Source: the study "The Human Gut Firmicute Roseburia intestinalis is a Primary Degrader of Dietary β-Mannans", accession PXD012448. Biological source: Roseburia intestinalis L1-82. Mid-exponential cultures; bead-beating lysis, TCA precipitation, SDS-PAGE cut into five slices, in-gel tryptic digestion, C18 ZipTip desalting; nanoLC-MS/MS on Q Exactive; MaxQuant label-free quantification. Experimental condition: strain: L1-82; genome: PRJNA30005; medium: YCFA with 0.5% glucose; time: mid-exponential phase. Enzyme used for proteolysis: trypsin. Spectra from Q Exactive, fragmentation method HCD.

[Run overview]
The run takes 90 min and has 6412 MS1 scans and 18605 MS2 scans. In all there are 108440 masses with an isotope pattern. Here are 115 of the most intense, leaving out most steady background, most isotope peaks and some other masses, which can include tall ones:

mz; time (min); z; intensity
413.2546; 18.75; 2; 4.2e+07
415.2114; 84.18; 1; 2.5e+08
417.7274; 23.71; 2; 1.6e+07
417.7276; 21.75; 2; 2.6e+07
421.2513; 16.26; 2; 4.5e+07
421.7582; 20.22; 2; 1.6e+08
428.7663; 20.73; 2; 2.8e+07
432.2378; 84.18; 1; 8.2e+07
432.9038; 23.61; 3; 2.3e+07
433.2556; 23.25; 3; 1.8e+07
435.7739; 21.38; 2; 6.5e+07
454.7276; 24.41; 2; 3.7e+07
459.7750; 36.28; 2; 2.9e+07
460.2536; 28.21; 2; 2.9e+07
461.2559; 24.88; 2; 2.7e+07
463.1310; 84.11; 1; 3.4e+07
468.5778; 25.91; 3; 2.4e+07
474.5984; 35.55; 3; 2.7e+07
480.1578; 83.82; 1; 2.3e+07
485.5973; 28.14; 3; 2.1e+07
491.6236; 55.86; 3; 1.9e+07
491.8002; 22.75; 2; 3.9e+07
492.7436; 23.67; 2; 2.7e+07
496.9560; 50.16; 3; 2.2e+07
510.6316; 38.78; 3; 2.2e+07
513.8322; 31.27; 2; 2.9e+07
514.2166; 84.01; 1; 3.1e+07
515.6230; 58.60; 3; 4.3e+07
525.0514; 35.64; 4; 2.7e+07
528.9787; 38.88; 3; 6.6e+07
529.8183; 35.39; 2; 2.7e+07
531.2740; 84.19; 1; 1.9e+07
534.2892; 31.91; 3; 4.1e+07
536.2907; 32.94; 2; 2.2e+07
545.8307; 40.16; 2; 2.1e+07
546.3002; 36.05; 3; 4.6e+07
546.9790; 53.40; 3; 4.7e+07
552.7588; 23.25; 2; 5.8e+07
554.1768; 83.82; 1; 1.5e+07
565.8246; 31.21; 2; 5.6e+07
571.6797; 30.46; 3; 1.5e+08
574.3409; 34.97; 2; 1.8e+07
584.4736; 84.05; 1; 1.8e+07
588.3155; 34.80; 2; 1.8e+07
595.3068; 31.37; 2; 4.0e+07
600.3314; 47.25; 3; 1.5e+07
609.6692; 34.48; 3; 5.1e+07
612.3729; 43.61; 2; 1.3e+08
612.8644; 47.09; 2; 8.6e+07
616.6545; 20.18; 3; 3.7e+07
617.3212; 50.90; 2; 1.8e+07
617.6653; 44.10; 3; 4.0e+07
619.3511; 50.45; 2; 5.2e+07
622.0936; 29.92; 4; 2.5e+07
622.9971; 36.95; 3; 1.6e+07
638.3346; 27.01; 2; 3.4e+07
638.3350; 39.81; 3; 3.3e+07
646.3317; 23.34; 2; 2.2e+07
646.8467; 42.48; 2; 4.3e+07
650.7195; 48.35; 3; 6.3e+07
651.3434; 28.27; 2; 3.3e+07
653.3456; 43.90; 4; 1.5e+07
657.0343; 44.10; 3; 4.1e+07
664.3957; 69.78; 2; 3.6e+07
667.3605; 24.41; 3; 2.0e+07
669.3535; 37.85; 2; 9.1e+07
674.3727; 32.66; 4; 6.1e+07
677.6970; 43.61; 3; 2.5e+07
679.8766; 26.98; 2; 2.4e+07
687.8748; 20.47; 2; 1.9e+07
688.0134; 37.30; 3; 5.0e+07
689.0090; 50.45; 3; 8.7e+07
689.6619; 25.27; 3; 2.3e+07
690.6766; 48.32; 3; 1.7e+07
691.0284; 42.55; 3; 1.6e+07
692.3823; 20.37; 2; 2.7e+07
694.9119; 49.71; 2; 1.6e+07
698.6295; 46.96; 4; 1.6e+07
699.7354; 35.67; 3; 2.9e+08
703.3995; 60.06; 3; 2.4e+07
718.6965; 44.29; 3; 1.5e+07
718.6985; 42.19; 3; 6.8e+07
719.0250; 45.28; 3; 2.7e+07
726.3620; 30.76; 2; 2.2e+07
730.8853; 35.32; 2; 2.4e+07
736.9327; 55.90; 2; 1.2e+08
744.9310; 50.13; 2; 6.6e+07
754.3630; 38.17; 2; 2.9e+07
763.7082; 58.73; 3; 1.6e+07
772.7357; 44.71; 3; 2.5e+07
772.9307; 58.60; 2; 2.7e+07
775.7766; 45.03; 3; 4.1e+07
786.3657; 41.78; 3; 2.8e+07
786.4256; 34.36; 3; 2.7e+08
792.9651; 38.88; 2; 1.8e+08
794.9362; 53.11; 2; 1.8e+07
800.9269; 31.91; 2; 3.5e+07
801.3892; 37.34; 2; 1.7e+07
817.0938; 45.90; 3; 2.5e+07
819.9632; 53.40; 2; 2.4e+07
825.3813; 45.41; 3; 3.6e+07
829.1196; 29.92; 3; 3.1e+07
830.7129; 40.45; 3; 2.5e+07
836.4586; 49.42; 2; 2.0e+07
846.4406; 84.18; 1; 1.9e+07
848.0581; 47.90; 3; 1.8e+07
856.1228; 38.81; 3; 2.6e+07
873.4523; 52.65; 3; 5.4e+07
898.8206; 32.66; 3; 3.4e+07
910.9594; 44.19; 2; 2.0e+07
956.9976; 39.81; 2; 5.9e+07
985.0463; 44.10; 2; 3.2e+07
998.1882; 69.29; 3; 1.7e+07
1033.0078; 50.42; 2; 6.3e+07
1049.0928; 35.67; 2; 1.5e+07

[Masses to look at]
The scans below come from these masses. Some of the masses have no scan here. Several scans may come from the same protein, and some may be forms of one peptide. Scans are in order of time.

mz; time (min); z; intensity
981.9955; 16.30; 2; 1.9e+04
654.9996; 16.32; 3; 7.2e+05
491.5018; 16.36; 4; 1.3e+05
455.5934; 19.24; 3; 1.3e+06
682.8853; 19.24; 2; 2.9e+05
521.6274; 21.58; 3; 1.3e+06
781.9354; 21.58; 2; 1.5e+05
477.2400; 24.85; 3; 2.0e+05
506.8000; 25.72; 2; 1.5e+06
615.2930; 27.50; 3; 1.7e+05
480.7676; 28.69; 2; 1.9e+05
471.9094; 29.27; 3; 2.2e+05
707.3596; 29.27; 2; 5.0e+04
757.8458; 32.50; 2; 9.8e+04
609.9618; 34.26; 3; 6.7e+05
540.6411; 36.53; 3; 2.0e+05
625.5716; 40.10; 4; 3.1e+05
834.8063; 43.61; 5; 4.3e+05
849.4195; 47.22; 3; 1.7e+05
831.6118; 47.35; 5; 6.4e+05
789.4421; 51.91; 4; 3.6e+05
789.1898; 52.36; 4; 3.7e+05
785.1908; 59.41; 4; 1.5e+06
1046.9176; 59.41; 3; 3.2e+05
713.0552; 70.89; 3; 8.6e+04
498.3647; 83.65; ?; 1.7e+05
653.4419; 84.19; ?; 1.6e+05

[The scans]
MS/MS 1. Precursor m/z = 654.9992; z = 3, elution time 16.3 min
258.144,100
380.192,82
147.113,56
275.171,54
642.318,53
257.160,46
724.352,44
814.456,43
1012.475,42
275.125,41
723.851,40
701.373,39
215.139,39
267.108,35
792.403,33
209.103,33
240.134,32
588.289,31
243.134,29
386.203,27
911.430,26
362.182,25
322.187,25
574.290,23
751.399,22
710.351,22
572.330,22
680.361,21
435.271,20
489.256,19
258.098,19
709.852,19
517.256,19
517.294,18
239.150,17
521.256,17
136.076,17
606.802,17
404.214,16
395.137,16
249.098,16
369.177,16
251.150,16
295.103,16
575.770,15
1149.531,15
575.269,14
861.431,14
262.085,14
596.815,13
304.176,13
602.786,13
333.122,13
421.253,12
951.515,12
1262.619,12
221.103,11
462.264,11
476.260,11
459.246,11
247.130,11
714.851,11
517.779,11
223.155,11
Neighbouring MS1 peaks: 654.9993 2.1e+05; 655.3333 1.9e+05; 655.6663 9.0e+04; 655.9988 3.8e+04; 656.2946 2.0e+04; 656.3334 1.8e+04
Candidate: IEHHAILHTC[+57.0215]AYLEQK 0.99
Peak labels: y2-NH3 = 258.144, b3 = 380.192, y1 = 147.113, y2 = 275.171, b11^2 = 642.318, y2-H2O = 257.160, b12^2 M+1 = 724.352, b7 = 814.456, y8 = 1012.475, internal HH = 275.125, b12^2 = 723.851, b6 = 701.373, a2 = 215.139, internal EH = 267.108, y13^2 = 792.403, internal HA = 209.103, b5 = 588.289, b2 = 243.134, y3-H2O = 386.203, y7 = 911.430, b3-H2O = 362.182, internal HAI = 322.187, y14^3 = 574.290, y6 = 751.399, y5 = 680.361, internal HAIL = 435.271, a4 = 489.256, b4 = 517.256, y4 = 517.294, Y immonium = 136.076, b10^2 = 606.802, y3 = 404.214, internal C[+57.0215]AY = 395.137, internal EH-H2O = 249.098, internal LH = 251.150, y9^2 M+1 = 575.770, y9 = 1149.531, y9^2 = 575.269, internal TC[+57.0215] = 262.085, internal TC[+57.0215]A = 333.122, b8 = 951.515, y10 = 1262.619, b8^2 = 476.260, internal HHAI = 459.246, internal HH-CO = 247.130, b12-H2O^2 = 714.851, b9-H2O^2 = 517.779, internal LH-CO = 223.155

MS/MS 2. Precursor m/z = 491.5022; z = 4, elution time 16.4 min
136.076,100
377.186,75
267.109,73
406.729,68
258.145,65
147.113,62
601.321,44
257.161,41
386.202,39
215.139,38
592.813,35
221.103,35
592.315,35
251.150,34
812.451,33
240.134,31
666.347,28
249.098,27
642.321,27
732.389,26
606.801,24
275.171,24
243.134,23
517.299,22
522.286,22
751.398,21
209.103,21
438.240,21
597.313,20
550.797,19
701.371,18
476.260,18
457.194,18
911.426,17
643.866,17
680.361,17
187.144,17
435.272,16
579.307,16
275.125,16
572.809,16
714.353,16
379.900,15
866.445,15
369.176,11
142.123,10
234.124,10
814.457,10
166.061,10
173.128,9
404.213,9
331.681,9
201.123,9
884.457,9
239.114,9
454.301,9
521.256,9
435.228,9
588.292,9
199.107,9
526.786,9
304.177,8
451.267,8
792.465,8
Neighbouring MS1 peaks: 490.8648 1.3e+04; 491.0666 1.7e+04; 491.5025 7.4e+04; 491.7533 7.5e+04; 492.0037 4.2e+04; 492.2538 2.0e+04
Same neutral mass as scan 1, in a different charge state and at about the same time. Recurring here: that scan's b11^2, y1, y2, y3, y4, y5, y6 and y7.
Candidate: IEHHAILHTC[+57.0215]AYLEQK 0.99
Peak labels: Y immonium = 136.076, y2-NH3 = 258.145, y1 = 147.113, y2-H2O = 257.161, y3-H2O = 386.202, a2 = 215.139, b11^2 = 642.321, b10^2 = 606.801, y2 = 275.171, b2 = 243.134, y4 = 517.299, y6 = 751.398, b6 = 701.371, b8^2 = 476.260, y7 = 911.426, y5 = 680.361, internal HAIL = 435.272, b7 = 814.457, y3 = 404.213, y5-H2O^2 = 331.681, b5 = 588.292, b9^2 = 526.786

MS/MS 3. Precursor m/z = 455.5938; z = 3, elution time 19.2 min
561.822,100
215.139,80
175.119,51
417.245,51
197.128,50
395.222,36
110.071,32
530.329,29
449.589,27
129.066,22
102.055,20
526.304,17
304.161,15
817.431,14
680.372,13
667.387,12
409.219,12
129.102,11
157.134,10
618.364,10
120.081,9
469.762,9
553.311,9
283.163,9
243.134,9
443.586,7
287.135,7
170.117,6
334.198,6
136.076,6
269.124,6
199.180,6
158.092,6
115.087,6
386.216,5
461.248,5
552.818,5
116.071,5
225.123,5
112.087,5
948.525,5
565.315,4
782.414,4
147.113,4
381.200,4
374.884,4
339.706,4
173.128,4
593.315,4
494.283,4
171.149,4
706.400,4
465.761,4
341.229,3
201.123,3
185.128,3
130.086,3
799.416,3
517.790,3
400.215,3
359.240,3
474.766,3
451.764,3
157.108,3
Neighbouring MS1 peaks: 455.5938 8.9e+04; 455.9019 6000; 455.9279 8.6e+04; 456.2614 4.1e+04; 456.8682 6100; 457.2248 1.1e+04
Candidate: EIALRDHLIER 0.99
Peak labels: y9^2 = 561.822, a2 = 215.139, y1 = 175.119, y3 = 417.245, H immonium = 110.071, y4 = 530.329, parent-H2O^3 = 449.589, a1 = 102.055, y8^2 = 526.304, y2 = 304.161, b7-H2O = 817.431, b6-H2O = 680.372, y5 = 667.387, b7-H2O^2 = 409.219, internal IA-CO = 157.134, y10^2 = 618.364, y7^2 = 469.762, y9-NH3^2 = 553.311, b2 = 243.134, y2-NH3 = 287.135, y5^2 = 334.198, y1-NH3 = 158.092, y7-NH3^2 = 461.248, y9-H2O^2 = 552.818, b2-H2O = 225.123, R-NH3 immonium = 112.087, b8 = 948.525, y6 = 782.414, y9^3 = 374.884, b8-H2O^2 = 465.761, internal ALR = 341.229, internal IA = 185.128, y8-NH3^2 = 517.790, y3-NH3 = 400.215, b8^2 = 474.766, y1-H2O = 157.108

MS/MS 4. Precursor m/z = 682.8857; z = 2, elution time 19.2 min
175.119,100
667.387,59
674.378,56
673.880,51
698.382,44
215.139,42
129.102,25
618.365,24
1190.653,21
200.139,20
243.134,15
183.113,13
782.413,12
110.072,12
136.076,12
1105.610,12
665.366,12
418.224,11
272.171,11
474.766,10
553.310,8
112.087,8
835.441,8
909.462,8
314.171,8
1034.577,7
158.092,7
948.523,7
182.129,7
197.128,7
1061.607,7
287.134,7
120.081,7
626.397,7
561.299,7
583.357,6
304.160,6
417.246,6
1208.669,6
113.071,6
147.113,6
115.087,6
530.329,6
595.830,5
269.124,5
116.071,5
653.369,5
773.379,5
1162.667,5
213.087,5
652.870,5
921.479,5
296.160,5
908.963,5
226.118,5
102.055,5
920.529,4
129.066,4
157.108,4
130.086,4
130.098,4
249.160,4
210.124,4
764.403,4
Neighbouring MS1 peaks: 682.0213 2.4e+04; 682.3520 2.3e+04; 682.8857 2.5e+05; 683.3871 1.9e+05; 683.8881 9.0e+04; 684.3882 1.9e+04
The same neutral mass as scan 3, at another charge and at about the same time. The peaks in common include scan 3's b8^2, y1, y2, y3, y4, y5, y6 and y10^2.
Candidate: EIALRDHLIER 0.99
Peak labels: y1 = 175.119, y5 = 667.387, parent-NH3^2 = 674.378, parent-H2O^2 = 673.880, b6 = 698.382, a2 = 215.139, y10^2 = 618.365, b10 = 1190.653, b2 = 243.134, y6 = 782.413, H immonium = 110.072, y9-NH3 = 1105.610, b7^2 = 418.224, b8^2 = 474.766, y9-NH3^2 = 553.310, R-NH3 immonium = 112.087, b7 = 835.441, b3 = 314.171, y8-NH3 = 1034.577, y1-NH3 = 158.092, b8 = 948.523, b9 = 1061.607, y2-NH3 = 287.134, b5 = 583.357, y2 = 304.160, y3 = 417.246, y4 = 530.329, b10^2 = 595.830, b3-H2O = 296.160, a1 = 102.055, a8 = 920.529, y1-H2O = 157.108, y6-H2O = 764.403

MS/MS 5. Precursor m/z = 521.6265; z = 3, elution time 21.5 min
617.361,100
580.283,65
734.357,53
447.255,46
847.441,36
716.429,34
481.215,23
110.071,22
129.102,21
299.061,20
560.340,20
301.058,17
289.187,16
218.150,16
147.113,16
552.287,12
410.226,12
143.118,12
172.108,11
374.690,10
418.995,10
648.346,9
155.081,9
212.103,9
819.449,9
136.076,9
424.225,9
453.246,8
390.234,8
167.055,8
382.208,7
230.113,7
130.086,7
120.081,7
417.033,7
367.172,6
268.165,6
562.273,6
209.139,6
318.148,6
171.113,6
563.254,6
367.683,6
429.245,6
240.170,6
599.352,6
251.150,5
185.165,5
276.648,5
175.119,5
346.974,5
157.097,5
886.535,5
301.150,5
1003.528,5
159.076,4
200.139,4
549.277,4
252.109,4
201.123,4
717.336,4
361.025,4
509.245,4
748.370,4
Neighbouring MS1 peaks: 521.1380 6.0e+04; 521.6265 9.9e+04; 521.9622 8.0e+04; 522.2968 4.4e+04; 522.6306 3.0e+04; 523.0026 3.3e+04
Candidate: AGTHNVPGIVGIGTAAK 0.99
Peak labels: y7 = 617.361, b6 = 580.283, b8 = 734.357, y5 = 447.255, b9 = 847.441, y8 = 716.429, b5 = 481.215, H immonium = 110.071, y1-H2O = 129.102, y6 = 560.340, y3 = 289.187, y2 = 218.150, y1 = 147.113, a6 = 552.287, internal GI-CO = 143.118, internal PG = 155.081, b3-H2O = 212.103, a9 = 819.449, b9^2 = 424.225, y4 = 390.234, b3 = 230.113, y1-NH3 = 130.086, b4 = 367.172, internal PGI = 268.165, b6-H2O = 562.273, internal GI = 171.113, b6-NH3 = 563.254, b8^2 = 367.683, y5-H2O = 429.245, y7-H2O = 599.352, internal VG = 157.097, y10 = 886.535, internal GTAA = 301.150, b11 = 1003.528, internal GT = 159.076, y2-H2O = 200.139, internal HN = 252.109, y2-NH3 = 201.123, b8-NH3 = 717.336

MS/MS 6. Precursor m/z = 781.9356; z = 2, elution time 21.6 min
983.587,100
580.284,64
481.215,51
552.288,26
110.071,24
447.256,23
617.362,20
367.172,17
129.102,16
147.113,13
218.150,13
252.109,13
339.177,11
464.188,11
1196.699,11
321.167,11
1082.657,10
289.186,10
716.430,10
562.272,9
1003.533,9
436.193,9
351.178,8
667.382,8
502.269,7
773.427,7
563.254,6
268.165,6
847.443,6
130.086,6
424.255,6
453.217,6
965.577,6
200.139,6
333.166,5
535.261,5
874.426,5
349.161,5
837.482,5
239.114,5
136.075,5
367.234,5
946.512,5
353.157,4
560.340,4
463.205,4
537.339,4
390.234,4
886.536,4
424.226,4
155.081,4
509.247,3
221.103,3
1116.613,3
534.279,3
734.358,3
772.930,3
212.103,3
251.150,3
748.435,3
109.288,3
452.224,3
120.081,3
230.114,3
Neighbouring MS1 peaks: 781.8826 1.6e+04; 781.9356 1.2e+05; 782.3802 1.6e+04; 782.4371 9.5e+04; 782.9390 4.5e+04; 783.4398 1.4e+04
Same neutral mass as scan 5, in a different charge state and at about the same time. Recurring here: that scan's y2, y3, y4, y5, y6, y7, y8 and y10.
Candidate: AGTHNVPGIVGIGTAAK 0.99
Peak labels: y11 = 983.587, b6 = 580.284, b5 = 481.215, a6 = 552.288, H immonium = 110.071, y5 = 447.256, y7 = 617.362, b4 = 367.172, y1-H2O = 129.102, y1 = 147.113, y2 = 218.150, internal HN = 252.109, a4 = 339.177, b5-NH3 = 464.188, y13 = 1196.699, y12 = 1082.657, y3 = 289.186, y8 = 716.430, b6-H2O = 562.272, b11 = 1003.533, internal HNV = 351.178, y14^2 = 667.382, b11^2 = 502.269, parent-NH3^2 = 773.427, b6-NH3 = 563.254, internal PGI = 268.165, b9 = 847.443, y1-NH3 = 130.086, internal PGIVG = 424.255, a5 = 453.217, y11-H2O = 965.577, y2-H2O = 200.139, b4-H2O = 349.161, internal TH = 239.114, internal VPGI = 367.234, b10 = 946.512, internal THN = 353.157, y6 = 560.340, b5-H2O = 463.205, internal PGIVGI = 537.339, y4 = 390.234, y10 = 886.536, b9^2 = 424.226, internal PG = 155.081, internal TH-H2O = 221.103, b12 = 1116.613, b8 = 734.358, parent-H2O^2 = 772.930, b3-H2O = 212.103, internal THNV = 452.224, b3 = 230.114

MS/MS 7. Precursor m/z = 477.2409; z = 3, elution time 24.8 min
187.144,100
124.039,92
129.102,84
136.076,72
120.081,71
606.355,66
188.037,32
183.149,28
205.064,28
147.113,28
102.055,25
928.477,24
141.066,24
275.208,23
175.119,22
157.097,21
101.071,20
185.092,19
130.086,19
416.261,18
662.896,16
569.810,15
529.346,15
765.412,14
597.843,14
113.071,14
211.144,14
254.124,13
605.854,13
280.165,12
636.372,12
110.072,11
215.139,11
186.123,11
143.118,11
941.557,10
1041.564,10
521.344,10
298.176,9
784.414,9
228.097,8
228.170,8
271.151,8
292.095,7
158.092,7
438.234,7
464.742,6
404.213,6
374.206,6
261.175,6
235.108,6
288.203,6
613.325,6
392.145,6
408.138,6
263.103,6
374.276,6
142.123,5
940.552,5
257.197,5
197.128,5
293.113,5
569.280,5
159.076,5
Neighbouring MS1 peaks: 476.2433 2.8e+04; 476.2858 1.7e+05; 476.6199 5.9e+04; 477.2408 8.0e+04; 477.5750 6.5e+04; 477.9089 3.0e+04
Candidate: GM[+15.9949]SPLYEDFVKK 0.99
Peak labels: y1-H2O = 129.102, Y immonium = 136.076, F immonium = 120.081, b2 = 205.064, y1 = 147.113, E immonium = 102.055, y7 = 928.477, b2-CH4SO = 141.066, y2 = 275.208, y1-NH3 = 130.086, y9^2 = 569.810, y6 = 765.412, internal SPL-H2O = 280.165, y5 = 636.372, y8 = 1041.564, y4 = 521.344, internal SPL = 298.176, b3-CH4SO = 228.097, b3 = 292.095, b5-CH4SO = 438.234, y7^2 = 464.742, y6-H2O^2 = 374.206, y4^2 = 261.175, y10^2 = 613.325, internal EDF = 392.145, internal YED = 408.138, y3 = 374.276, y2-H2O = 257.197

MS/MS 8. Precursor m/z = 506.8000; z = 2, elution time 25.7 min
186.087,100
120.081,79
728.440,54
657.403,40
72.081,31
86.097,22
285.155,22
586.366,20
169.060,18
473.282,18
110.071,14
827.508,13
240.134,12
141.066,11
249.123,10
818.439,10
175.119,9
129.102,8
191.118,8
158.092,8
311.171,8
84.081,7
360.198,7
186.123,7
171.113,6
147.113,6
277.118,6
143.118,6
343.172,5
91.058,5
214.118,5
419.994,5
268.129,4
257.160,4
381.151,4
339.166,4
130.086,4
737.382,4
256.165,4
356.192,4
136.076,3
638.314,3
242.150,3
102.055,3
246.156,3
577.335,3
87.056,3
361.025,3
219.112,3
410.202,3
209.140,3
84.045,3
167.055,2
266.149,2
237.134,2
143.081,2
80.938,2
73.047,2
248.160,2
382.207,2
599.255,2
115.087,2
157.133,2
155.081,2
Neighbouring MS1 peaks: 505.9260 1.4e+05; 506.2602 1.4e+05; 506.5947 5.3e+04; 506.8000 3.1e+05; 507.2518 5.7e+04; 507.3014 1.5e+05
Candidate: ANVAALINAR 0.99
Peak labels: b2 = 186.087, y7 = 728.440, y6 = 657.403, V immonium = 72.081, L/I immonium = 86.097, b3 = 285.155, y5 = 586.366, b2-NH3 = 169.060, y4 = 473.282, y8 = 827.508, y1 = 175.119, a2 = 158.092, y3 = 360.198, internal NV-CO = 186.123, internal VA = 171.113, internal VA-CO = 143.118, y3-NH3 = 343.172, internal NV = 214.118, b3-NH3 = 268.129, a3 = 257.160, b4-NH3 = 339.166, internal AAL = 256.165, b4 = 356.192, internal VAA = 242.150, y2 = 246.156, N immonium = 87.056, b5-NH3 = 410.202, internal AA = 143.081, internal AA-CO = 115.087

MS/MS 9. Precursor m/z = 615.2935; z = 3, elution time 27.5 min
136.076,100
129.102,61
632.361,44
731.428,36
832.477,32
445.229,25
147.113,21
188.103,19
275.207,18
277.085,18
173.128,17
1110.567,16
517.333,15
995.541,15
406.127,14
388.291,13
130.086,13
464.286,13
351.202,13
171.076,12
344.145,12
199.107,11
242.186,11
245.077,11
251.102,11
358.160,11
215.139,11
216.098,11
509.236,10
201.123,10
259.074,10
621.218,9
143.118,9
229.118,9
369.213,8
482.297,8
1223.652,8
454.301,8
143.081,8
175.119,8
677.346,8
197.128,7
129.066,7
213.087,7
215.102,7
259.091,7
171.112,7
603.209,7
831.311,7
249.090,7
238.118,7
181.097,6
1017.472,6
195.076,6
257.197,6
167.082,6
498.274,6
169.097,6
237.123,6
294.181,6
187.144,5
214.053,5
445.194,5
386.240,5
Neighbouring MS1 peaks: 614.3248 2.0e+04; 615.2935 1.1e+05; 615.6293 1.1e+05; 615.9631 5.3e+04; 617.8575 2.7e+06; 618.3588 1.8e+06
Candidate: NTM[+15.9949]EEIDYTVDELKK 0.99
Peak labels: Y immonium = 136.076, y1-H2O = 129.102, y5 = 632.361, y6 = 731.428, y7 = 832.477, y1 = 147.113, a2 = 188.103, y2 = 275.207, internal M[+15.9949]E = 277.085, internal TV-CO = 173.128, y9 = 1110.567, y4 = 517.333, y8 = 995.541, internal M[+15.9949]EE = 406.127, y3 = 388.291, y1-NH3 = 130.086, internal VDE = 344.145, internal LK = 242.186, internal DE = 245.077, internal EID = 358.160, b2 = 216.098, internal TV = 201.123, internal M[+15.9949]E-H2O = 259.074, b5 = 621.218, internal ID = 229.118, y10 = 1223.652, internal VD = 215.102, internal EE = 259.091, b5-H2O = 603.209, b7-H2O = 831.311, internal TM[+15.9949] = 249.090, y2-H2O = 257.197, y8^2 = 498.274, internal TVDE = 445.194

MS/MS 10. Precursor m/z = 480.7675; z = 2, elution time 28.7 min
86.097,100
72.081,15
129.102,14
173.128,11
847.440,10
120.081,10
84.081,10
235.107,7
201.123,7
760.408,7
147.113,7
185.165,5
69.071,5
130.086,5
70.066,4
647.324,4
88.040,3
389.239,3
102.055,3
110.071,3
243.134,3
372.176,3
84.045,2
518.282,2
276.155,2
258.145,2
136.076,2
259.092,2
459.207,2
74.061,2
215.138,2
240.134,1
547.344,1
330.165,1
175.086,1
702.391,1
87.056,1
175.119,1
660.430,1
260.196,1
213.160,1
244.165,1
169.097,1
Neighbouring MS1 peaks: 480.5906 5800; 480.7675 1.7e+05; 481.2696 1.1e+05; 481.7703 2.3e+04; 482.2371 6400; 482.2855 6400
Candidate: ISLEELEK 0.99
Peak labels: L/I immonium = 86.097, y1-H2O = 129.102, a2 = 173.128, y7 = 847.440, K-NH3 immonium = 84.081, b2 = 201.123, y6 = 760.408, y1 = 147.113, y1-NH3 = 130.086, y5 = 647.324, y3 = 389.239, E immonium = 102.055, internal LE = 243.134, internal LEE = 372.176, E-H2O immonium = 84.045, y4 = 518.282, y2 = 276.155, y2-H2O = 258.145, internal EE = 259.092, internal SLEE = 459.207, internal LE-CO = 215.138, internal SLE = 330.165

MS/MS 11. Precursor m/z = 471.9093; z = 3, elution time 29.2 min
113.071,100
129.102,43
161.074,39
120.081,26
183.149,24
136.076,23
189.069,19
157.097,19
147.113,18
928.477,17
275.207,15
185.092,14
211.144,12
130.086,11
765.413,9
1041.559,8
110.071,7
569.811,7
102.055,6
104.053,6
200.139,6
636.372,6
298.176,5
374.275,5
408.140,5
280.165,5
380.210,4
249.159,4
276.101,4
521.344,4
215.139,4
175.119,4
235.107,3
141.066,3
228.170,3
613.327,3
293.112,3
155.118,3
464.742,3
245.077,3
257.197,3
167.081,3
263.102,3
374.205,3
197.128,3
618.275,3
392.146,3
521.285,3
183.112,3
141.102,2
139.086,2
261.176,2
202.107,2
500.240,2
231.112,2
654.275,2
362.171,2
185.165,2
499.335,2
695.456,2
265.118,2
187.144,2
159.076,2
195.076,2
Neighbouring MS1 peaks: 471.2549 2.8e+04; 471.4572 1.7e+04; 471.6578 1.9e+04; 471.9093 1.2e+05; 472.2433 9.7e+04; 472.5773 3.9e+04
Against scan 7, the neutral mass is about 15.99 Da lighter. Shared peaks include scan 7's y4^2, y5, y6, y7, y7^2, y8, y9^2 and y10^2. Moved by the same mass: scan 7's b2 to 189.069, b3 to 276.101.
Candidate: GMSPLYEDFVKK 0.99
Peak labels: y1-H2O = 129.102, a2 = 161.074, F immonium = 120.081, internal PL-CO = 183.149, Y immonium = 136.076, b2 = 189.069, internal SP-CO = 157.097, y1 = 147.113, y7 = 928.477, y2 = 275.207, internal SP = 185.092, internal PL = 211.144, y1-NH3 = 130.086, y6 = 765.413, y8 = 1041.559, y9^2 = 569.811, E immonium = 102.055, M immonium = 104.053, y5 = 636.372, internal SPL = 298.176, y3 = 374.275, internal YED = 408.140, internal SPL-H2O = 280.165, y9^3 = 380.210, b3 = 276.101, y4 = 521.344, internal DF-CO = 235.107, internal VK = 228.170, y10^2 = 613.327, internal YE = 293.112, y7^2 = 464.742, internal ED = 245.077, y2-H2O = 257.197, internal SP-H2O = 167.081, internal DF = 263.102, y6-H2O^2 = 374.205, internal PLYED = 618.275, internal EDF = 392.146, y8^2 = 521.285, y4^2 = 261.176, internal DFV = 362.171, internal YE-CO = 265.118

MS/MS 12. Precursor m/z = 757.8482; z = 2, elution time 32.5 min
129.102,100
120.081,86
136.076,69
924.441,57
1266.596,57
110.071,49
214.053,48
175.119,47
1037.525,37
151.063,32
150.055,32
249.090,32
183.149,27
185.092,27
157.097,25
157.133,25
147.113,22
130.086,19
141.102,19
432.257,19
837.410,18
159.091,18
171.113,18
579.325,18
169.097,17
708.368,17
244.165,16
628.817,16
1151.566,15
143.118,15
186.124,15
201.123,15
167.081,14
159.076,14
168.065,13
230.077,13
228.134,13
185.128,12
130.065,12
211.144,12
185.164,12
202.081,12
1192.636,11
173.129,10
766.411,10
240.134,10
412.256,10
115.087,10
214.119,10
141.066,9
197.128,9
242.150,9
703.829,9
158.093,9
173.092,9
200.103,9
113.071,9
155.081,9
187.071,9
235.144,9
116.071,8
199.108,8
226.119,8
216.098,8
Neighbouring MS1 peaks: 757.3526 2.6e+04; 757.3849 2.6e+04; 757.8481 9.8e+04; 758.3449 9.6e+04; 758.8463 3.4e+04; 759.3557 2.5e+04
Candidate: no reliable match

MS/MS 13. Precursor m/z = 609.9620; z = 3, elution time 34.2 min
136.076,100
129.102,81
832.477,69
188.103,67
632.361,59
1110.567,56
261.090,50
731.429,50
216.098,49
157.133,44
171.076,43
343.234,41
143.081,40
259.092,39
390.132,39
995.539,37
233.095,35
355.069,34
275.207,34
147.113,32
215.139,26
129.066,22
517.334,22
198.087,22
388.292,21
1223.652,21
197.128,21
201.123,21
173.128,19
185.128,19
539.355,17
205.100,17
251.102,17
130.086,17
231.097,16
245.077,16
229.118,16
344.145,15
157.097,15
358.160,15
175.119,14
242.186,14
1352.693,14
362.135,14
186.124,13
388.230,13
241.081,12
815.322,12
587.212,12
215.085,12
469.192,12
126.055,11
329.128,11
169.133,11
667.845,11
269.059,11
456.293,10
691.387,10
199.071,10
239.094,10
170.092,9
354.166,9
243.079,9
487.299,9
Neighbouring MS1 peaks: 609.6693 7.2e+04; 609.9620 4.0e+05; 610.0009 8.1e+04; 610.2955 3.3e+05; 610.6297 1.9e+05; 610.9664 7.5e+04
Relative to scan 9, the neutral mass is about 15.99 Da lighter. The peaks in common include that scan's y3, y4, y5, y6, y7, y8, y9 and y10.
Candidate: NTMEEIDYTVDELKK 0.99
Peak labels: Y immonium = 136.076, y1-H2O = 129.102, y7 = 832.477, a2 = 188.103, y5 = 632.361, y9 = 1110.567, internal ME = 261.090, y6 = 731.429, b2 = 216.098, internal EE = 259.092, internal MEE = 390.132, y8 = 995.539, internal TM = 233.095, y2 = 275.207, y1 = 147.113, y4 = 517.334, b2-H2O = 198.087, y3 = 388.292, y10 = 1223.652, internal TV = 201.123, internal TV-CO = 173.128, internal TM-CO = 205.100, y1-NH3 = 130.086, internal EE-CO = 231.097, internal DE = 245.077, internal ID = 229.118, internal VDE = 344.145, internal EID = 358.160, internal LK = 242.186, y11 = 1352.693, internal TME = 362.135, internal EE-H2O = 241.081, b7-H2O = 815.322, b5-H2O = 587.212, internal TM-H2O = 215.085, b3-H2O = 329.128, y11-H2O^2 = 667.845, b2-NH3 = 199.071, internal ME-H2O = 243.079

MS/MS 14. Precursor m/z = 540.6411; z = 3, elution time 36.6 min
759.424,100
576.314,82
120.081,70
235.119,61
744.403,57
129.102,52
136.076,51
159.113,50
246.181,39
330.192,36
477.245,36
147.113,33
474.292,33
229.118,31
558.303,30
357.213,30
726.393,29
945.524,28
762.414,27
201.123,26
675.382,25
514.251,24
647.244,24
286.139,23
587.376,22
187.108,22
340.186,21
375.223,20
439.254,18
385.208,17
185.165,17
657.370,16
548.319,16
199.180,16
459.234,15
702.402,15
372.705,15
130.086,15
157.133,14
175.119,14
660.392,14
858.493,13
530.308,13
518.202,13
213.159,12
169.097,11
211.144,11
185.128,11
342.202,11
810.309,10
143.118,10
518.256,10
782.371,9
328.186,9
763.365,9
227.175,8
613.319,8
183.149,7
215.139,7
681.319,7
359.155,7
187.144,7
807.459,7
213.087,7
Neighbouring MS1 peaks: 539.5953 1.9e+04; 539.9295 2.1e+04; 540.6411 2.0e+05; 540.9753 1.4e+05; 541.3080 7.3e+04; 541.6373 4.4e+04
Candidate: HPLEVVSVGDIVEVK 0.99
Peak labels: y7 = 759.424, b5 = 576.314, b2 = 235.119, b7-H2O = 744.403, y1-H2O = 129.102, internal VS-CO = 159.113, y2 = 246.181, b3-H2O = 330.192, b4 = 477.245, y1 = 147.113, y4 = 474.292, internal EV = 229.118, b5-H2O = 558.303, y3-H2O = 357.213, y9 = 945.524, b7 = 762.414, internal EV-CO = 201.123, b6 = 675.382, internal GDI = 286.139, y5 = 587.376, internal VS = 187.108, internal PLE = 340.186, y3 = 375.223, internal PLEV = 439.254, internal VGDI = 385.208, internal IV-CO = 185.165, b6-H2O = 657.370, a5 = 548.319, b4-H2O = 459.234, y6 = 702.402, b7-H2O^2 = 372.705, y1-NH3 = 130.086, y8 = 858.493, internal IV = 213.159, internal VS-H2O = 169.097, internal PL = 211.144, internal LEV = 342.202, internal EVV = 328.186, internal PL-CO = 183.149, internal SVGD = 359.155

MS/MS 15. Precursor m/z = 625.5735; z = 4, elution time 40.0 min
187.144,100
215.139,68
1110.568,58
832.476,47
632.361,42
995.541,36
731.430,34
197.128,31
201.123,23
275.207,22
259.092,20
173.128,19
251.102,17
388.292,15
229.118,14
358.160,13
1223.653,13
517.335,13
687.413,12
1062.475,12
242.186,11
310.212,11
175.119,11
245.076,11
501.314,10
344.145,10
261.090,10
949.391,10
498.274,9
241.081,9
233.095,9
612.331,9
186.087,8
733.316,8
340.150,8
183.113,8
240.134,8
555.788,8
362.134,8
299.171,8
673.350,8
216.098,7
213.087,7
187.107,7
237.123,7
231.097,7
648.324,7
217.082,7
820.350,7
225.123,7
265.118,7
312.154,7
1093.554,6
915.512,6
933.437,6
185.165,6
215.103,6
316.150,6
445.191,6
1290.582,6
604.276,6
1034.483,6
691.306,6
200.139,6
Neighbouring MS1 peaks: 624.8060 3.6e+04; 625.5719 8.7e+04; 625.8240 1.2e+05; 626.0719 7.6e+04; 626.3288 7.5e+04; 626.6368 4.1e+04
Compared with scan 13, this peptide measures about 671.40 Da heavier. The peaks in common include that scan's y3, y4, y5, y6, y7, y8, y9 and y10.
Candidate: LTLSEKNTMEEIDYTVDELKK 0.99
Peak labels: a2 = 187.144, b2 = 215.139, y9 = 1110.568, y7 = 832.476, y5 = 632.361, y8 = 995.541, y6 = 731.430, b2-H2O = 197.128, internal LS = 201.123, y2 = 275.207, internal EE = 259.092, internal LS-CO = 173.128, y3 = 388.292, internal ID = 229.118, internal EID = 358.160, y10 = 1223.653, y4 = 517.335, internal LK = 242.186, b3-H2O = 310.212, internal DE = 245.076, internal VDE = 344.145, internal ME = 261.090, y8^2 = 498.274, internal EE-H2O = 241.081, internal TM = 233.095, y10^2 = 612.331, internal EID-H2O = 340.150, internal LS-H2O = 183.113, y9^2 = 555.788, internal NT = 216.098, internal VD-CO = 187.107, internal YT-CO = 237.123, internal EE-CO = 231.097, internal SE = 217.082, internal YT = 265.118, internal VD = 215.103, internal TVD = 316.150, internal TVDE = 445.191, y17-NH3^2 = 1034.483

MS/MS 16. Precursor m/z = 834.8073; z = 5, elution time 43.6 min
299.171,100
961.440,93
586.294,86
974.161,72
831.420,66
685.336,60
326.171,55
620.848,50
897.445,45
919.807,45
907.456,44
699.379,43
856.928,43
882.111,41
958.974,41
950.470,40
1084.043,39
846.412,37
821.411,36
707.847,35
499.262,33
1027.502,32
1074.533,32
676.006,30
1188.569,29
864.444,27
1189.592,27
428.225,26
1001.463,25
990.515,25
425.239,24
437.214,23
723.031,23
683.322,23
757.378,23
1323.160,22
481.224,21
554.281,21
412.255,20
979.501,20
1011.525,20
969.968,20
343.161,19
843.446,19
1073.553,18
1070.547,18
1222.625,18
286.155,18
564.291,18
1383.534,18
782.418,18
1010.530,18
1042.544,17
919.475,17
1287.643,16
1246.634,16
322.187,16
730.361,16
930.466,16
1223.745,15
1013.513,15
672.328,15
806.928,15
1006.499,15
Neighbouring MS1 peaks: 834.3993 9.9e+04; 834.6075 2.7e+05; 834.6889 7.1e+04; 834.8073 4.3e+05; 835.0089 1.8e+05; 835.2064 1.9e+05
Candidate: IAHDHGVLFHTDAVQAFGHIPIDVEEMNIDM[+15.9949]LSASGHK selected as M+2 0.98
Peak labels: internal AVQ = 299.171, y9 = 961.440, y6 = 586.294, b23^3 = 831.420, b19^3 = 685.336, internal PID = 326.171, y9-CH4SO = 897.445, b25^3 = 907.456, y7 = 699.379, b16^2 = 856.928, b18^2 = 958.974, b26^3 = 950.470, b20^2 = 1084.043, y8 = 846.412, b15^2 = 821.411, b13^2 = 707.847, y5 = 499.262, b19^2 = 1027.502, y10 = 1074.533, y11 = 1188.569, b24^3 = 864.444, y4 = 428.225, y18^2 = 1001.463, b9 = 990.515, internal PIDV = 425.239, b4 = 437.214, b20^3 = 723.031, internal PIDVEE = 683.322, b14^2 = 757.378, y9^2 = 481.224, internal PIDVE = 554.281, y10-CH4SO M+1 = 1011.525, internal NID = 343.161, b8 = 843.446, b10^2 = 564.291, y8-CH4SO = 782.418, y10-CH4SO = 1010.530, b24-NH3^2 = 1287.643, b23^2 = 1246.634, b3 = 322.187, b7 = 730.361, b17^2 = 930.466, b12^2 = 672.328

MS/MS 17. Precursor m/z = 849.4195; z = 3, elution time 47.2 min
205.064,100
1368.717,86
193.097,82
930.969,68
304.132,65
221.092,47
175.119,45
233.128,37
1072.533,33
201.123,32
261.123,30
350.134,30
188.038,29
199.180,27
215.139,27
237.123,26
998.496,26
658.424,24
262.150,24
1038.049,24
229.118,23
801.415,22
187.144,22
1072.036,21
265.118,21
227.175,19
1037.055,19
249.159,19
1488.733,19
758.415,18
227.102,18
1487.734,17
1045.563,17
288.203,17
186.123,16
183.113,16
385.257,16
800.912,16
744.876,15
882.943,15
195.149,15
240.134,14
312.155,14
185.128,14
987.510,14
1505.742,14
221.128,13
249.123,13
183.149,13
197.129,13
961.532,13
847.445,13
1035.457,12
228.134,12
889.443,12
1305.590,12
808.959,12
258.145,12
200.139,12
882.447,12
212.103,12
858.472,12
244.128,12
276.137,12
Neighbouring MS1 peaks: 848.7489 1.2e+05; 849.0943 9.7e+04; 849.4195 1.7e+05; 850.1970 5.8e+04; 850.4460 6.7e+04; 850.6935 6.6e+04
Candidate: GM[+15.9949]VVFFAGGTGHPYFSTDTGIVLR selected as M+1 0.90
Peak labels: b2 = 205.064, y12 = 1368.717, b3 = 304.132, y1 = 175.119, y20^2 M+1 = 1072.533, y19^2 = 998.496, y6 = 658.424, y20^2 = 1072.036, y2 = 288.203, y13-NH3^2 = 744.876, b3-CH4SO = 240.134, y9 = 961.532, y17^2 = 889.443, a3 = 276.137

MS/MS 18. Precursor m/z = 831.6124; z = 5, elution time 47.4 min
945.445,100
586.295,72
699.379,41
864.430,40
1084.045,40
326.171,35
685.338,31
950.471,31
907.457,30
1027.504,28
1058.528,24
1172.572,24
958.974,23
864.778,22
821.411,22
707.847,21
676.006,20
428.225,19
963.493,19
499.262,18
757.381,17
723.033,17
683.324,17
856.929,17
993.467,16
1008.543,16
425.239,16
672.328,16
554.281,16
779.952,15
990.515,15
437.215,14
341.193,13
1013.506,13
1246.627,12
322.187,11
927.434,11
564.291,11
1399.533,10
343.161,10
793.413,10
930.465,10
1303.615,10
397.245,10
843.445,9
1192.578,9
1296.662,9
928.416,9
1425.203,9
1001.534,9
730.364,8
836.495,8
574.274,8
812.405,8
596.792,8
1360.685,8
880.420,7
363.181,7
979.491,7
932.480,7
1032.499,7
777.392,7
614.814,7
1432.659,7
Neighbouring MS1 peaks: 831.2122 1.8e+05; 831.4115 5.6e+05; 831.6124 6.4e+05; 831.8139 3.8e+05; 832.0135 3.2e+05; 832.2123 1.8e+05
Candidate: IAHDHGVLFHTDAVQAFGHIPIDVEEMNIDMLSASGHK selected as M+2 0.99
Peak labels: y9 = 945.445, y6 = 586.295, y7 = 699.379, b20^2 = 1084.045, internal PID = 326.171, b19^3 = 685.338, b26^3 = 950.471, b25^3 = 907.457, b19^2 = 1027.504, y10 = 1058.528, y11 = 1172.572, b18^2 = 958.974, b15^2 = 821.411, b13^2 = 707.847, y4 = 428.225, y5 = 499.262, b14^2 = 757.381, b20^3 = 723.033, internal PIDVEE = 683.324, b16^2 = 856.929, y18^2 = 993.467, internal PIDV = 425.239, b12^2 = 672.328, internal PIDVE = 554.281, b9 = 990.515, b4 = 437.215, y3 = 341.193, b23^2 = 1246.627, b3 = 322.187, y9-H2O = 927.434, b10^2 = 564.291, internal NID = 343.161, b17^2 = 930.465, y12 = 1303.615, b8 = 843.445, y9-NH3 = 928.416, b26^2 = 1425.203, b7 = 730.364, b5 = 574.274, y8-H2O = 812.405, b25^2 = 1360.685, y24^3 = 880.420, b11^2 = 614.814, y13 = 1432.659

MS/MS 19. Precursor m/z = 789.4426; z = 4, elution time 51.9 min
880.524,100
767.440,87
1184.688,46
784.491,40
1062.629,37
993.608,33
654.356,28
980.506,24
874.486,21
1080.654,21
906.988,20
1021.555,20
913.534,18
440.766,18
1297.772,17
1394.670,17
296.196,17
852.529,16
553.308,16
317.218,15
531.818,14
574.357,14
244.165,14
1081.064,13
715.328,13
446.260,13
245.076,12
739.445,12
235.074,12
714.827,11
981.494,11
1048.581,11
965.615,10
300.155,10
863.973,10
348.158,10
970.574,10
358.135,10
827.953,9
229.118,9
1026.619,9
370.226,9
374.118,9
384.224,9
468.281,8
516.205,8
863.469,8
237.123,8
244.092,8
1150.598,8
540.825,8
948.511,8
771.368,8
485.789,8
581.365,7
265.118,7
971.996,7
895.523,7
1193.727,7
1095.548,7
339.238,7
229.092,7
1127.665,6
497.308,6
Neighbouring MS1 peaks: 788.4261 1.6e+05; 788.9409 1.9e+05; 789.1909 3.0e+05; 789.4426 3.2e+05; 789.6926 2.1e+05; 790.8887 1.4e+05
Candidate: AIRPDTILISIM[+15.9949]SANNEIGTIEPIKEIGK selected as M+2 0.99
Peak labels: b8 = 880.524, b7 = 767.440, y11 = 1184.688, y7 = 784.491, b10-H2O = 1062.629, b9 = 993.608, b6 = 654.356, y18^2 = 980.506, y17^2 = 906.988, y8 = 913.534, b8^2 = 440.766, y12 = 1297.772, a8 = 852.529, b5 = 553.308, y3 = 317.218, b10-H2O^2 = 531.818, y5 = 574.357, y4 = 446.260, a7 = 739.445, internal M[+15.9949]S = 235.074, a9 = 965.615, internal EIG = 300.155, y16^2 M+1 = 863.973, internal SIM[+15.9949] = 348.158, internal NNE = 358.135, y15^2 = 827.953, y9 = 1026.619, b7^2 = 384.224, internal EPIK = 468.281, y16^2 = 863.469, internal NE = 244.092, b10^2 = 540.825, y18-CH4SO^2 = 948.511, internal PIKEI = 581.365, y18-NH3^2 = 971.996, y8-H2O = 895.523, b11 = 1193.727, internal PIK = 339.238, internal NN = 229.092, y10 = 1127.665, b9^2 = 497.308

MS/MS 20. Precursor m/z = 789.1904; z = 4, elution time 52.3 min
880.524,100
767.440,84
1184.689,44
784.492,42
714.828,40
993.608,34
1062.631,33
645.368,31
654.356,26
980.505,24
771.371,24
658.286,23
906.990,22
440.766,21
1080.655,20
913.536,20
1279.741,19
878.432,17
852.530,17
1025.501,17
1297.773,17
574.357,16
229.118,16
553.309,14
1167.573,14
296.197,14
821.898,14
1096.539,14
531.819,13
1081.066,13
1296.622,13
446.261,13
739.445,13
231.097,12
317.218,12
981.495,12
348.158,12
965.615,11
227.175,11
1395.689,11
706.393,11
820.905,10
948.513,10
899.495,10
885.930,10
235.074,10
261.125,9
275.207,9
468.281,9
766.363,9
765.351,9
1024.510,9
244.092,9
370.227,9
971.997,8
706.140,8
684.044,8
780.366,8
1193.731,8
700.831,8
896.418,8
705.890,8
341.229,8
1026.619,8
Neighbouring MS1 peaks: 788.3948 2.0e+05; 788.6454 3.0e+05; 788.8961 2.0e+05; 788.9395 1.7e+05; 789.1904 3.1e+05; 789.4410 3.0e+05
Candidate: AIRPDTILISIM[+15.9949]SANNEIGTIEPIKEIGK selected as M+1 0.99
Peak labels: b8 = 880.524, b7 = 767.440, y11 = 1184.689, y7 = 784.492, b9 = 993.608, b10-H2O = 1062.631, b6 = 654.356, y18^2 = 980.505, y17^2 = 906.990, b8^2 = 440.766, y8 = 913.536, a8 = 852.530, y12 = 1297.773, y5 = 574.357, b5 = 553.309, b10-H2O^2 = 531.819, y4 = 446.261, a7 = 739.445, y3 = 317.218, internal SIM[+15.9949] = 348.158, a9 = 965.615, internal IL = 227.175, b13-NH3^2 M+1 = 706.393, y18-CH4SO^2 = 948.513, internal M[+15.9949]S = 235.074, internal IM[+15.9949] = 261.125, internal EPIK = 468.281, internal NE = 244.092, y18-NH3^2 = 971.997, b11 = 1193.731, b13-NH3^2 = 705.890, b3 = 341.229, y9 = 1026.619

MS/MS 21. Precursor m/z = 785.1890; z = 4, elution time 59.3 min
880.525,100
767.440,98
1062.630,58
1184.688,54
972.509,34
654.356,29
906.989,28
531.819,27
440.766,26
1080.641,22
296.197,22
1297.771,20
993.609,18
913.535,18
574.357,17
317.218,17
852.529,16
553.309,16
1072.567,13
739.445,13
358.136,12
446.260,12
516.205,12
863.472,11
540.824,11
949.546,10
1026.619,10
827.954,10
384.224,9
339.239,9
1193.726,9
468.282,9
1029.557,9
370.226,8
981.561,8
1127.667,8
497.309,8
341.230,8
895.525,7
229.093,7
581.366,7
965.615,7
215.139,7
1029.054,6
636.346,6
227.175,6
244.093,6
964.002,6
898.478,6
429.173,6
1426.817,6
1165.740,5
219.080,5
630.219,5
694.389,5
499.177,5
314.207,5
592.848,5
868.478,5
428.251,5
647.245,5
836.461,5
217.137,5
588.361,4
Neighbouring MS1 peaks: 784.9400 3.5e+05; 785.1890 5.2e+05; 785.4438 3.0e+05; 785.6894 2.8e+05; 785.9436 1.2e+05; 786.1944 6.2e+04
Candidate: AIRPDTILISIMSANNEIGTIEPIKEIGK selected as M+1 0.99
Peak labels: b8 = 880.525, b7 = 767.440, b10-H2O = 1062.630, y11 = 1184.688, y18^2 = 972.509, b6 = 654.356, y17^2 = 906.989, b10-H2O^2 = 531.819, b8^2 = 440.766, b10 = 1080.641, internal LIS-H2O = 296.197, y12 = 1297.771, b9 = 993.609, y8 = 913.535, y5 = 574.357, y3 = 317.218, a8 = 852.529, b5 = 553.309, y20^2 = 1072.567, a7 = 739.445, internal NNE = 358.136, y4 = 446.260, y16^2 = 863.472, b10^2 = 540.824, y9 = 1026.619, y15^2 = 827.954, b7^2 = 384.224, internal PIK = 339.239, b11 = 1193.726, internal EPIK = 468.282, y19^2 M+1 = 1029.557, y10 = 1127.667, b9^2 = 497.309, b3 = 341.230, y8-H2O = 895.525, internal NN = 229.093, internal PIKEI = 581.366, a9 = 965.615, internal TI = 215.139, y19^2 = 1029.054, b6-H2O = 636.346, internal IL = 227.175, internal NE = 244.093, y18-NH3^2 = 964.002, y17-NH3^2 = 898.478, internal ANNE = 429.173, y13 = 1426.817, internal MS = 219.080, internal LIS = 314.207, y11^2 = 592.848, y4-H2O = 428.251, b11-H2O^2 = 588.361

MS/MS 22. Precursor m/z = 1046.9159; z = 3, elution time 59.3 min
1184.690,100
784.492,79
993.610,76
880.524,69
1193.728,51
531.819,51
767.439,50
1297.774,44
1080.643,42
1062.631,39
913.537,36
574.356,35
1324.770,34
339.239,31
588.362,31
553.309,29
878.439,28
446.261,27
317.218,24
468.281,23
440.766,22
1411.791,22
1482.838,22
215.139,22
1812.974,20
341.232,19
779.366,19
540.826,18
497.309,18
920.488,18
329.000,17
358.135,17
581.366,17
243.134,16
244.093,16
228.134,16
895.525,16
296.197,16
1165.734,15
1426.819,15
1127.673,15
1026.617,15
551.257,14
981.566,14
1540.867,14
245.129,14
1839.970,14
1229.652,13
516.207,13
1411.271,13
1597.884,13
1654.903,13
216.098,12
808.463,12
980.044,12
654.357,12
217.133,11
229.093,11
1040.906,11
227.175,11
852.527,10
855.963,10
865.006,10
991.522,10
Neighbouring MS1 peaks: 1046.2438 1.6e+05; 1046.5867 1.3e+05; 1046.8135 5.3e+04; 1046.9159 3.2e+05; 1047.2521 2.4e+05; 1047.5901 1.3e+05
Candidate: AIRPDTILISIMSANNEIGTIEPIKEIGK selected as M+2 0.99
Peak labels: y11 = 1184.690, y7 = 784.492, b9 = 993.610, b8 = 880.524, b11 = 1193.728, b10-H2O^2 = 531.819, b7 = 767.439, y12 = 1297.774, b10 = 1080.643, b10-H2O = 1062.631, y8 = 913.537, y5 = 574.356, b12 = 1324.770, internal PIK = 339.239, b11-H2O^2 = 588.362, b5 = 553.309, y4 = 446.261, y3 = 317.218, internal EPIK = 468.281, b8^2 = 440.766, b13 = 1411.791, b14 = 1482.838, internal TI = 215.139, y17 = 1812.974, b3 = 341.232, b10^2 = 540.826, b9^2 = 497.309, b17^2 = 920.488, internal NNE = 358.135, internal PIKEI = 581.366, internal EI = 243.134, internal NE = 244.093, y8-H2O = 895.525, a11 = 1165.734, y13 = 1426.819, y10 = 1127.673, y9 = 1026.617, y14 = 1540.867, b17 = 1839.970, y15 = 1654.903, internal NE-CO = 216.098, b6 = 654.357, internal NN = 229.093, internal IL = 227.175, a8 = 852.527, b16^2 = 855.963

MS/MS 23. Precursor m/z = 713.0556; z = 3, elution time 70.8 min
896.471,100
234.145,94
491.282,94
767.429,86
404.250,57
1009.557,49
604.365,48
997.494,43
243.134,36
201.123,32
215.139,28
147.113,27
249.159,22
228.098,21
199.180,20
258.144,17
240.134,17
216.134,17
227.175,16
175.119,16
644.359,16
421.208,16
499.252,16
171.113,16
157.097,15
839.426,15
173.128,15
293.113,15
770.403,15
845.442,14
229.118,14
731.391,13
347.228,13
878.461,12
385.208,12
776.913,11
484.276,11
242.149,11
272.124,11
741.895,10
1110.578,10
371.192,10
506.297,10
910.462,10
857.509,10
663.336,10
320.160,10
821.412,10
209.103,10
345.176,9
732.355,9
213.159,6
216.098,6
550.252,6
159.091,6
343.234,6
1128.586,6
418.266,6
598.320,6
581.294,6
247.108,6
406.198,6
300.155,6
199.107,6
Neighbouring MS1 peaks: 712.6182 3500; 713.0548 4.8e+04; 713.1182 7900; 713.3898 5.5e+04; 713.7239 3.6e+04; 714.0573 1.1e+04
Candidate: VGVDLNTASASLLEYISGISK 0.99
Peak labels: y8 = 896.471, y2 = 234.145, y5 = 491.282, y7 = 767.429, y4 = 404.250, y9 = 1009.557, y6 = 604.365, b11-H2O = 997.494, internal LE = 243.134, internal SL = 201.123, internal LE-CO = 215.139, y1 = 147.113, internal LL-CO = 199.180, internal ISG = 258.144, internal ISG-H2O = 240.134, y2-H2O = 216.134, internal LL = 227.175, internal YISG = 421.208, internal GI = 171.113, b2 = 157.097, b9-H2O = 839.426, internal SL-CO = 173.128, internal EY = 293.113, b8 = 770.403, internal DL = 229.118, y3 = 347.228, y8-H2O = 878.461, internal GVDL = 385.208, b5 = 484.276, internal GVD = 272.124, b12-H2O = 1110.578, b4 = 371.192, b10-H2O = 910.462, internal SGIS = 345.176, internal NT = 216.098, b12 = 1128.586, b6 = 598.320, b6-NH3 = 581.294, internal LEY = 406.198

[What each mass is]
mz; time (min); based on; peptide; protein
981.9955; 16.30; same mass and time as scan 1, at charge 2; IEHHAILHTC[+57.0215]AYLEQK; Cysteine desulfurase IscS (A0AAQ2Z4Q4)
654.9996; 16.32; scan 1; IEHHAILHTC[+57.0215]AYLEQK; Cysteine desulfurase IscS (A0AAQ2Z4Q4)
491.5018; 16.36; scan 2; IEHHAILHTC[+57.0215]AYLEQK; Cysteine desulfurase IscS (A0AAQ2Z4Q4)
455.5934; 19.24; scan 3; EIALRDHLIER; Cysteine desulfurase IscS (A0AAQ2Z4Q4)
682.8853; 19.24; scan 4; EIALRDHLIER; Cysteine desulfurase IscS (A0AAQ2Z4Q4)
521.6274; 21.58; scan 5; AGTHNVPGIVGIGTAAK; Cysteine desulfurase IscS (A0AAQ2Z4Q4)
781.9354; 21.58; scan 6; AGTHNVPGIVGIGTAAK; Cysteine desulfurase IscS (A0AAQ2Z4Q4)
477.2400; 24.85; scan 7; GM[+15.9949]SPLYEDFVKK; Cysteine desulfurase IscS (A0AAQ2Z4Q4)
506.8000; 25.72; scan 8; ANVAALINAR; Cysteine desulfurase IscS (A0AAQ2Z4Q4)
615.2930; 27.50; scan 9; NTM[+15.9949]EEIDYTVDELKK; Cysteine desulfurase IscS (A0AAQ2Z4Q4)
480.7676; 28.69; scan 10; ISLEELEK; Cysteine desulfurase IscS (A0AAQ2Z4Q4)
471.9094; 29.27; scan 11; GMSPLYEDFVKK; Cysteine desulfurase IscS (A0AAQ2Z4Q4)
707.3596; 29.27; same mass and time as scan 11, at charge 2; GMSPLYEDFVKK; Cysteine desulfurase IscS (A0AAQ2Z4Q4)
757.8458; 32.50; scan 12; unknown; -
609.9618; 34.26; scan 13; NTMEEIDYTVDELKK; Cysteine desulfurase IscS (A0AAQ2Z4Q4)
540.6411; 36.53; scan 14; HPLEVVSVGDIVEVK; 30S ribosomal protein S1 (C7GF37)
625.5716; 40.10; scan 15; LTLSEKNTMEEIDYTVDELKK; Cysteine desulfurase IscS (A0AAQ2Z4Q4)
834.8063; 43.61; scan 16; IAHDHGVLFHTDAVQAFGHIPIDVEEMNIDM[+15.9949]LSASGHK selected as M+2; Cysteine desulfurase IscS (A0AAQ2Z4Q4)
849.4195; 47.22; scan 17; GM[+15.9949]VVFFAGGTGHPYFSTDTGIVLR selected as M+1; pyrH
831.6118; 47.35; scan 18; IAHDHGVLFHTDAVQAFGHIPIDVEEMNIDMLSASGHK selected as M+2; Cysteine desulfurase IscS (A0AAQ2Z4Q4)
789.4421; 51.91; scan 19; AIRPDTILISIM[+15.9949]SANNEIGTIEPIKEIGK selected as M+2; Cysteine desulfurase IscS (A0AAQ2Z4Q4)
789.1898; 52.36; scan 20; AIRPDTILISIM[+15.9949]SANNEIGTIEPIKEIGK selected as M+1; Cysteine desulfurase IscS (A0AAQ2Z4Q4)
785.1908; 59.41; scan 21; AIRPDTILISIMSANNEIGTIEPIKEIGK selected as M+1; Cysteine desulfurase IscS (A0AAQ2Z4Q4)
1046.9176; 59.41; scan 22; AIRPDTILISIMSANNEIGTIEPIKEIGK selected as M+2; Cysteine desulfurase IscS (A0AAQ2Z4Q4)
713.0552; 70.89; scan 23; VGVDLNTASASLLEYISGISK; 30S ribosomal protein S1 (C7GF37)
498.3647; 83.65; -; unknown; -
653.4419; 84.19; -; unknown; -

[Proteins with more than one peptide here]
- Scans 1, 2, 3, 4, 5, 6, 7, 8, 9, 10, 11, 13, 15, 16, 18, 19, 20, 21 and 22: 10 peptides of Cysteine desulfurase IscS (iscS_1, A0AAQ2Z4Q4). These scans cover residues 53-62, 99-114, 129-203, 236-252, 265-275, 353-373 and 380-391 of its 394 residues.
- Scans 14 and 23: 2 peptides of 30S ribosomal protein S1 (rpsA_2, C7GF37). These scans cover residues 519-539 and 719-733 of its 752 residues.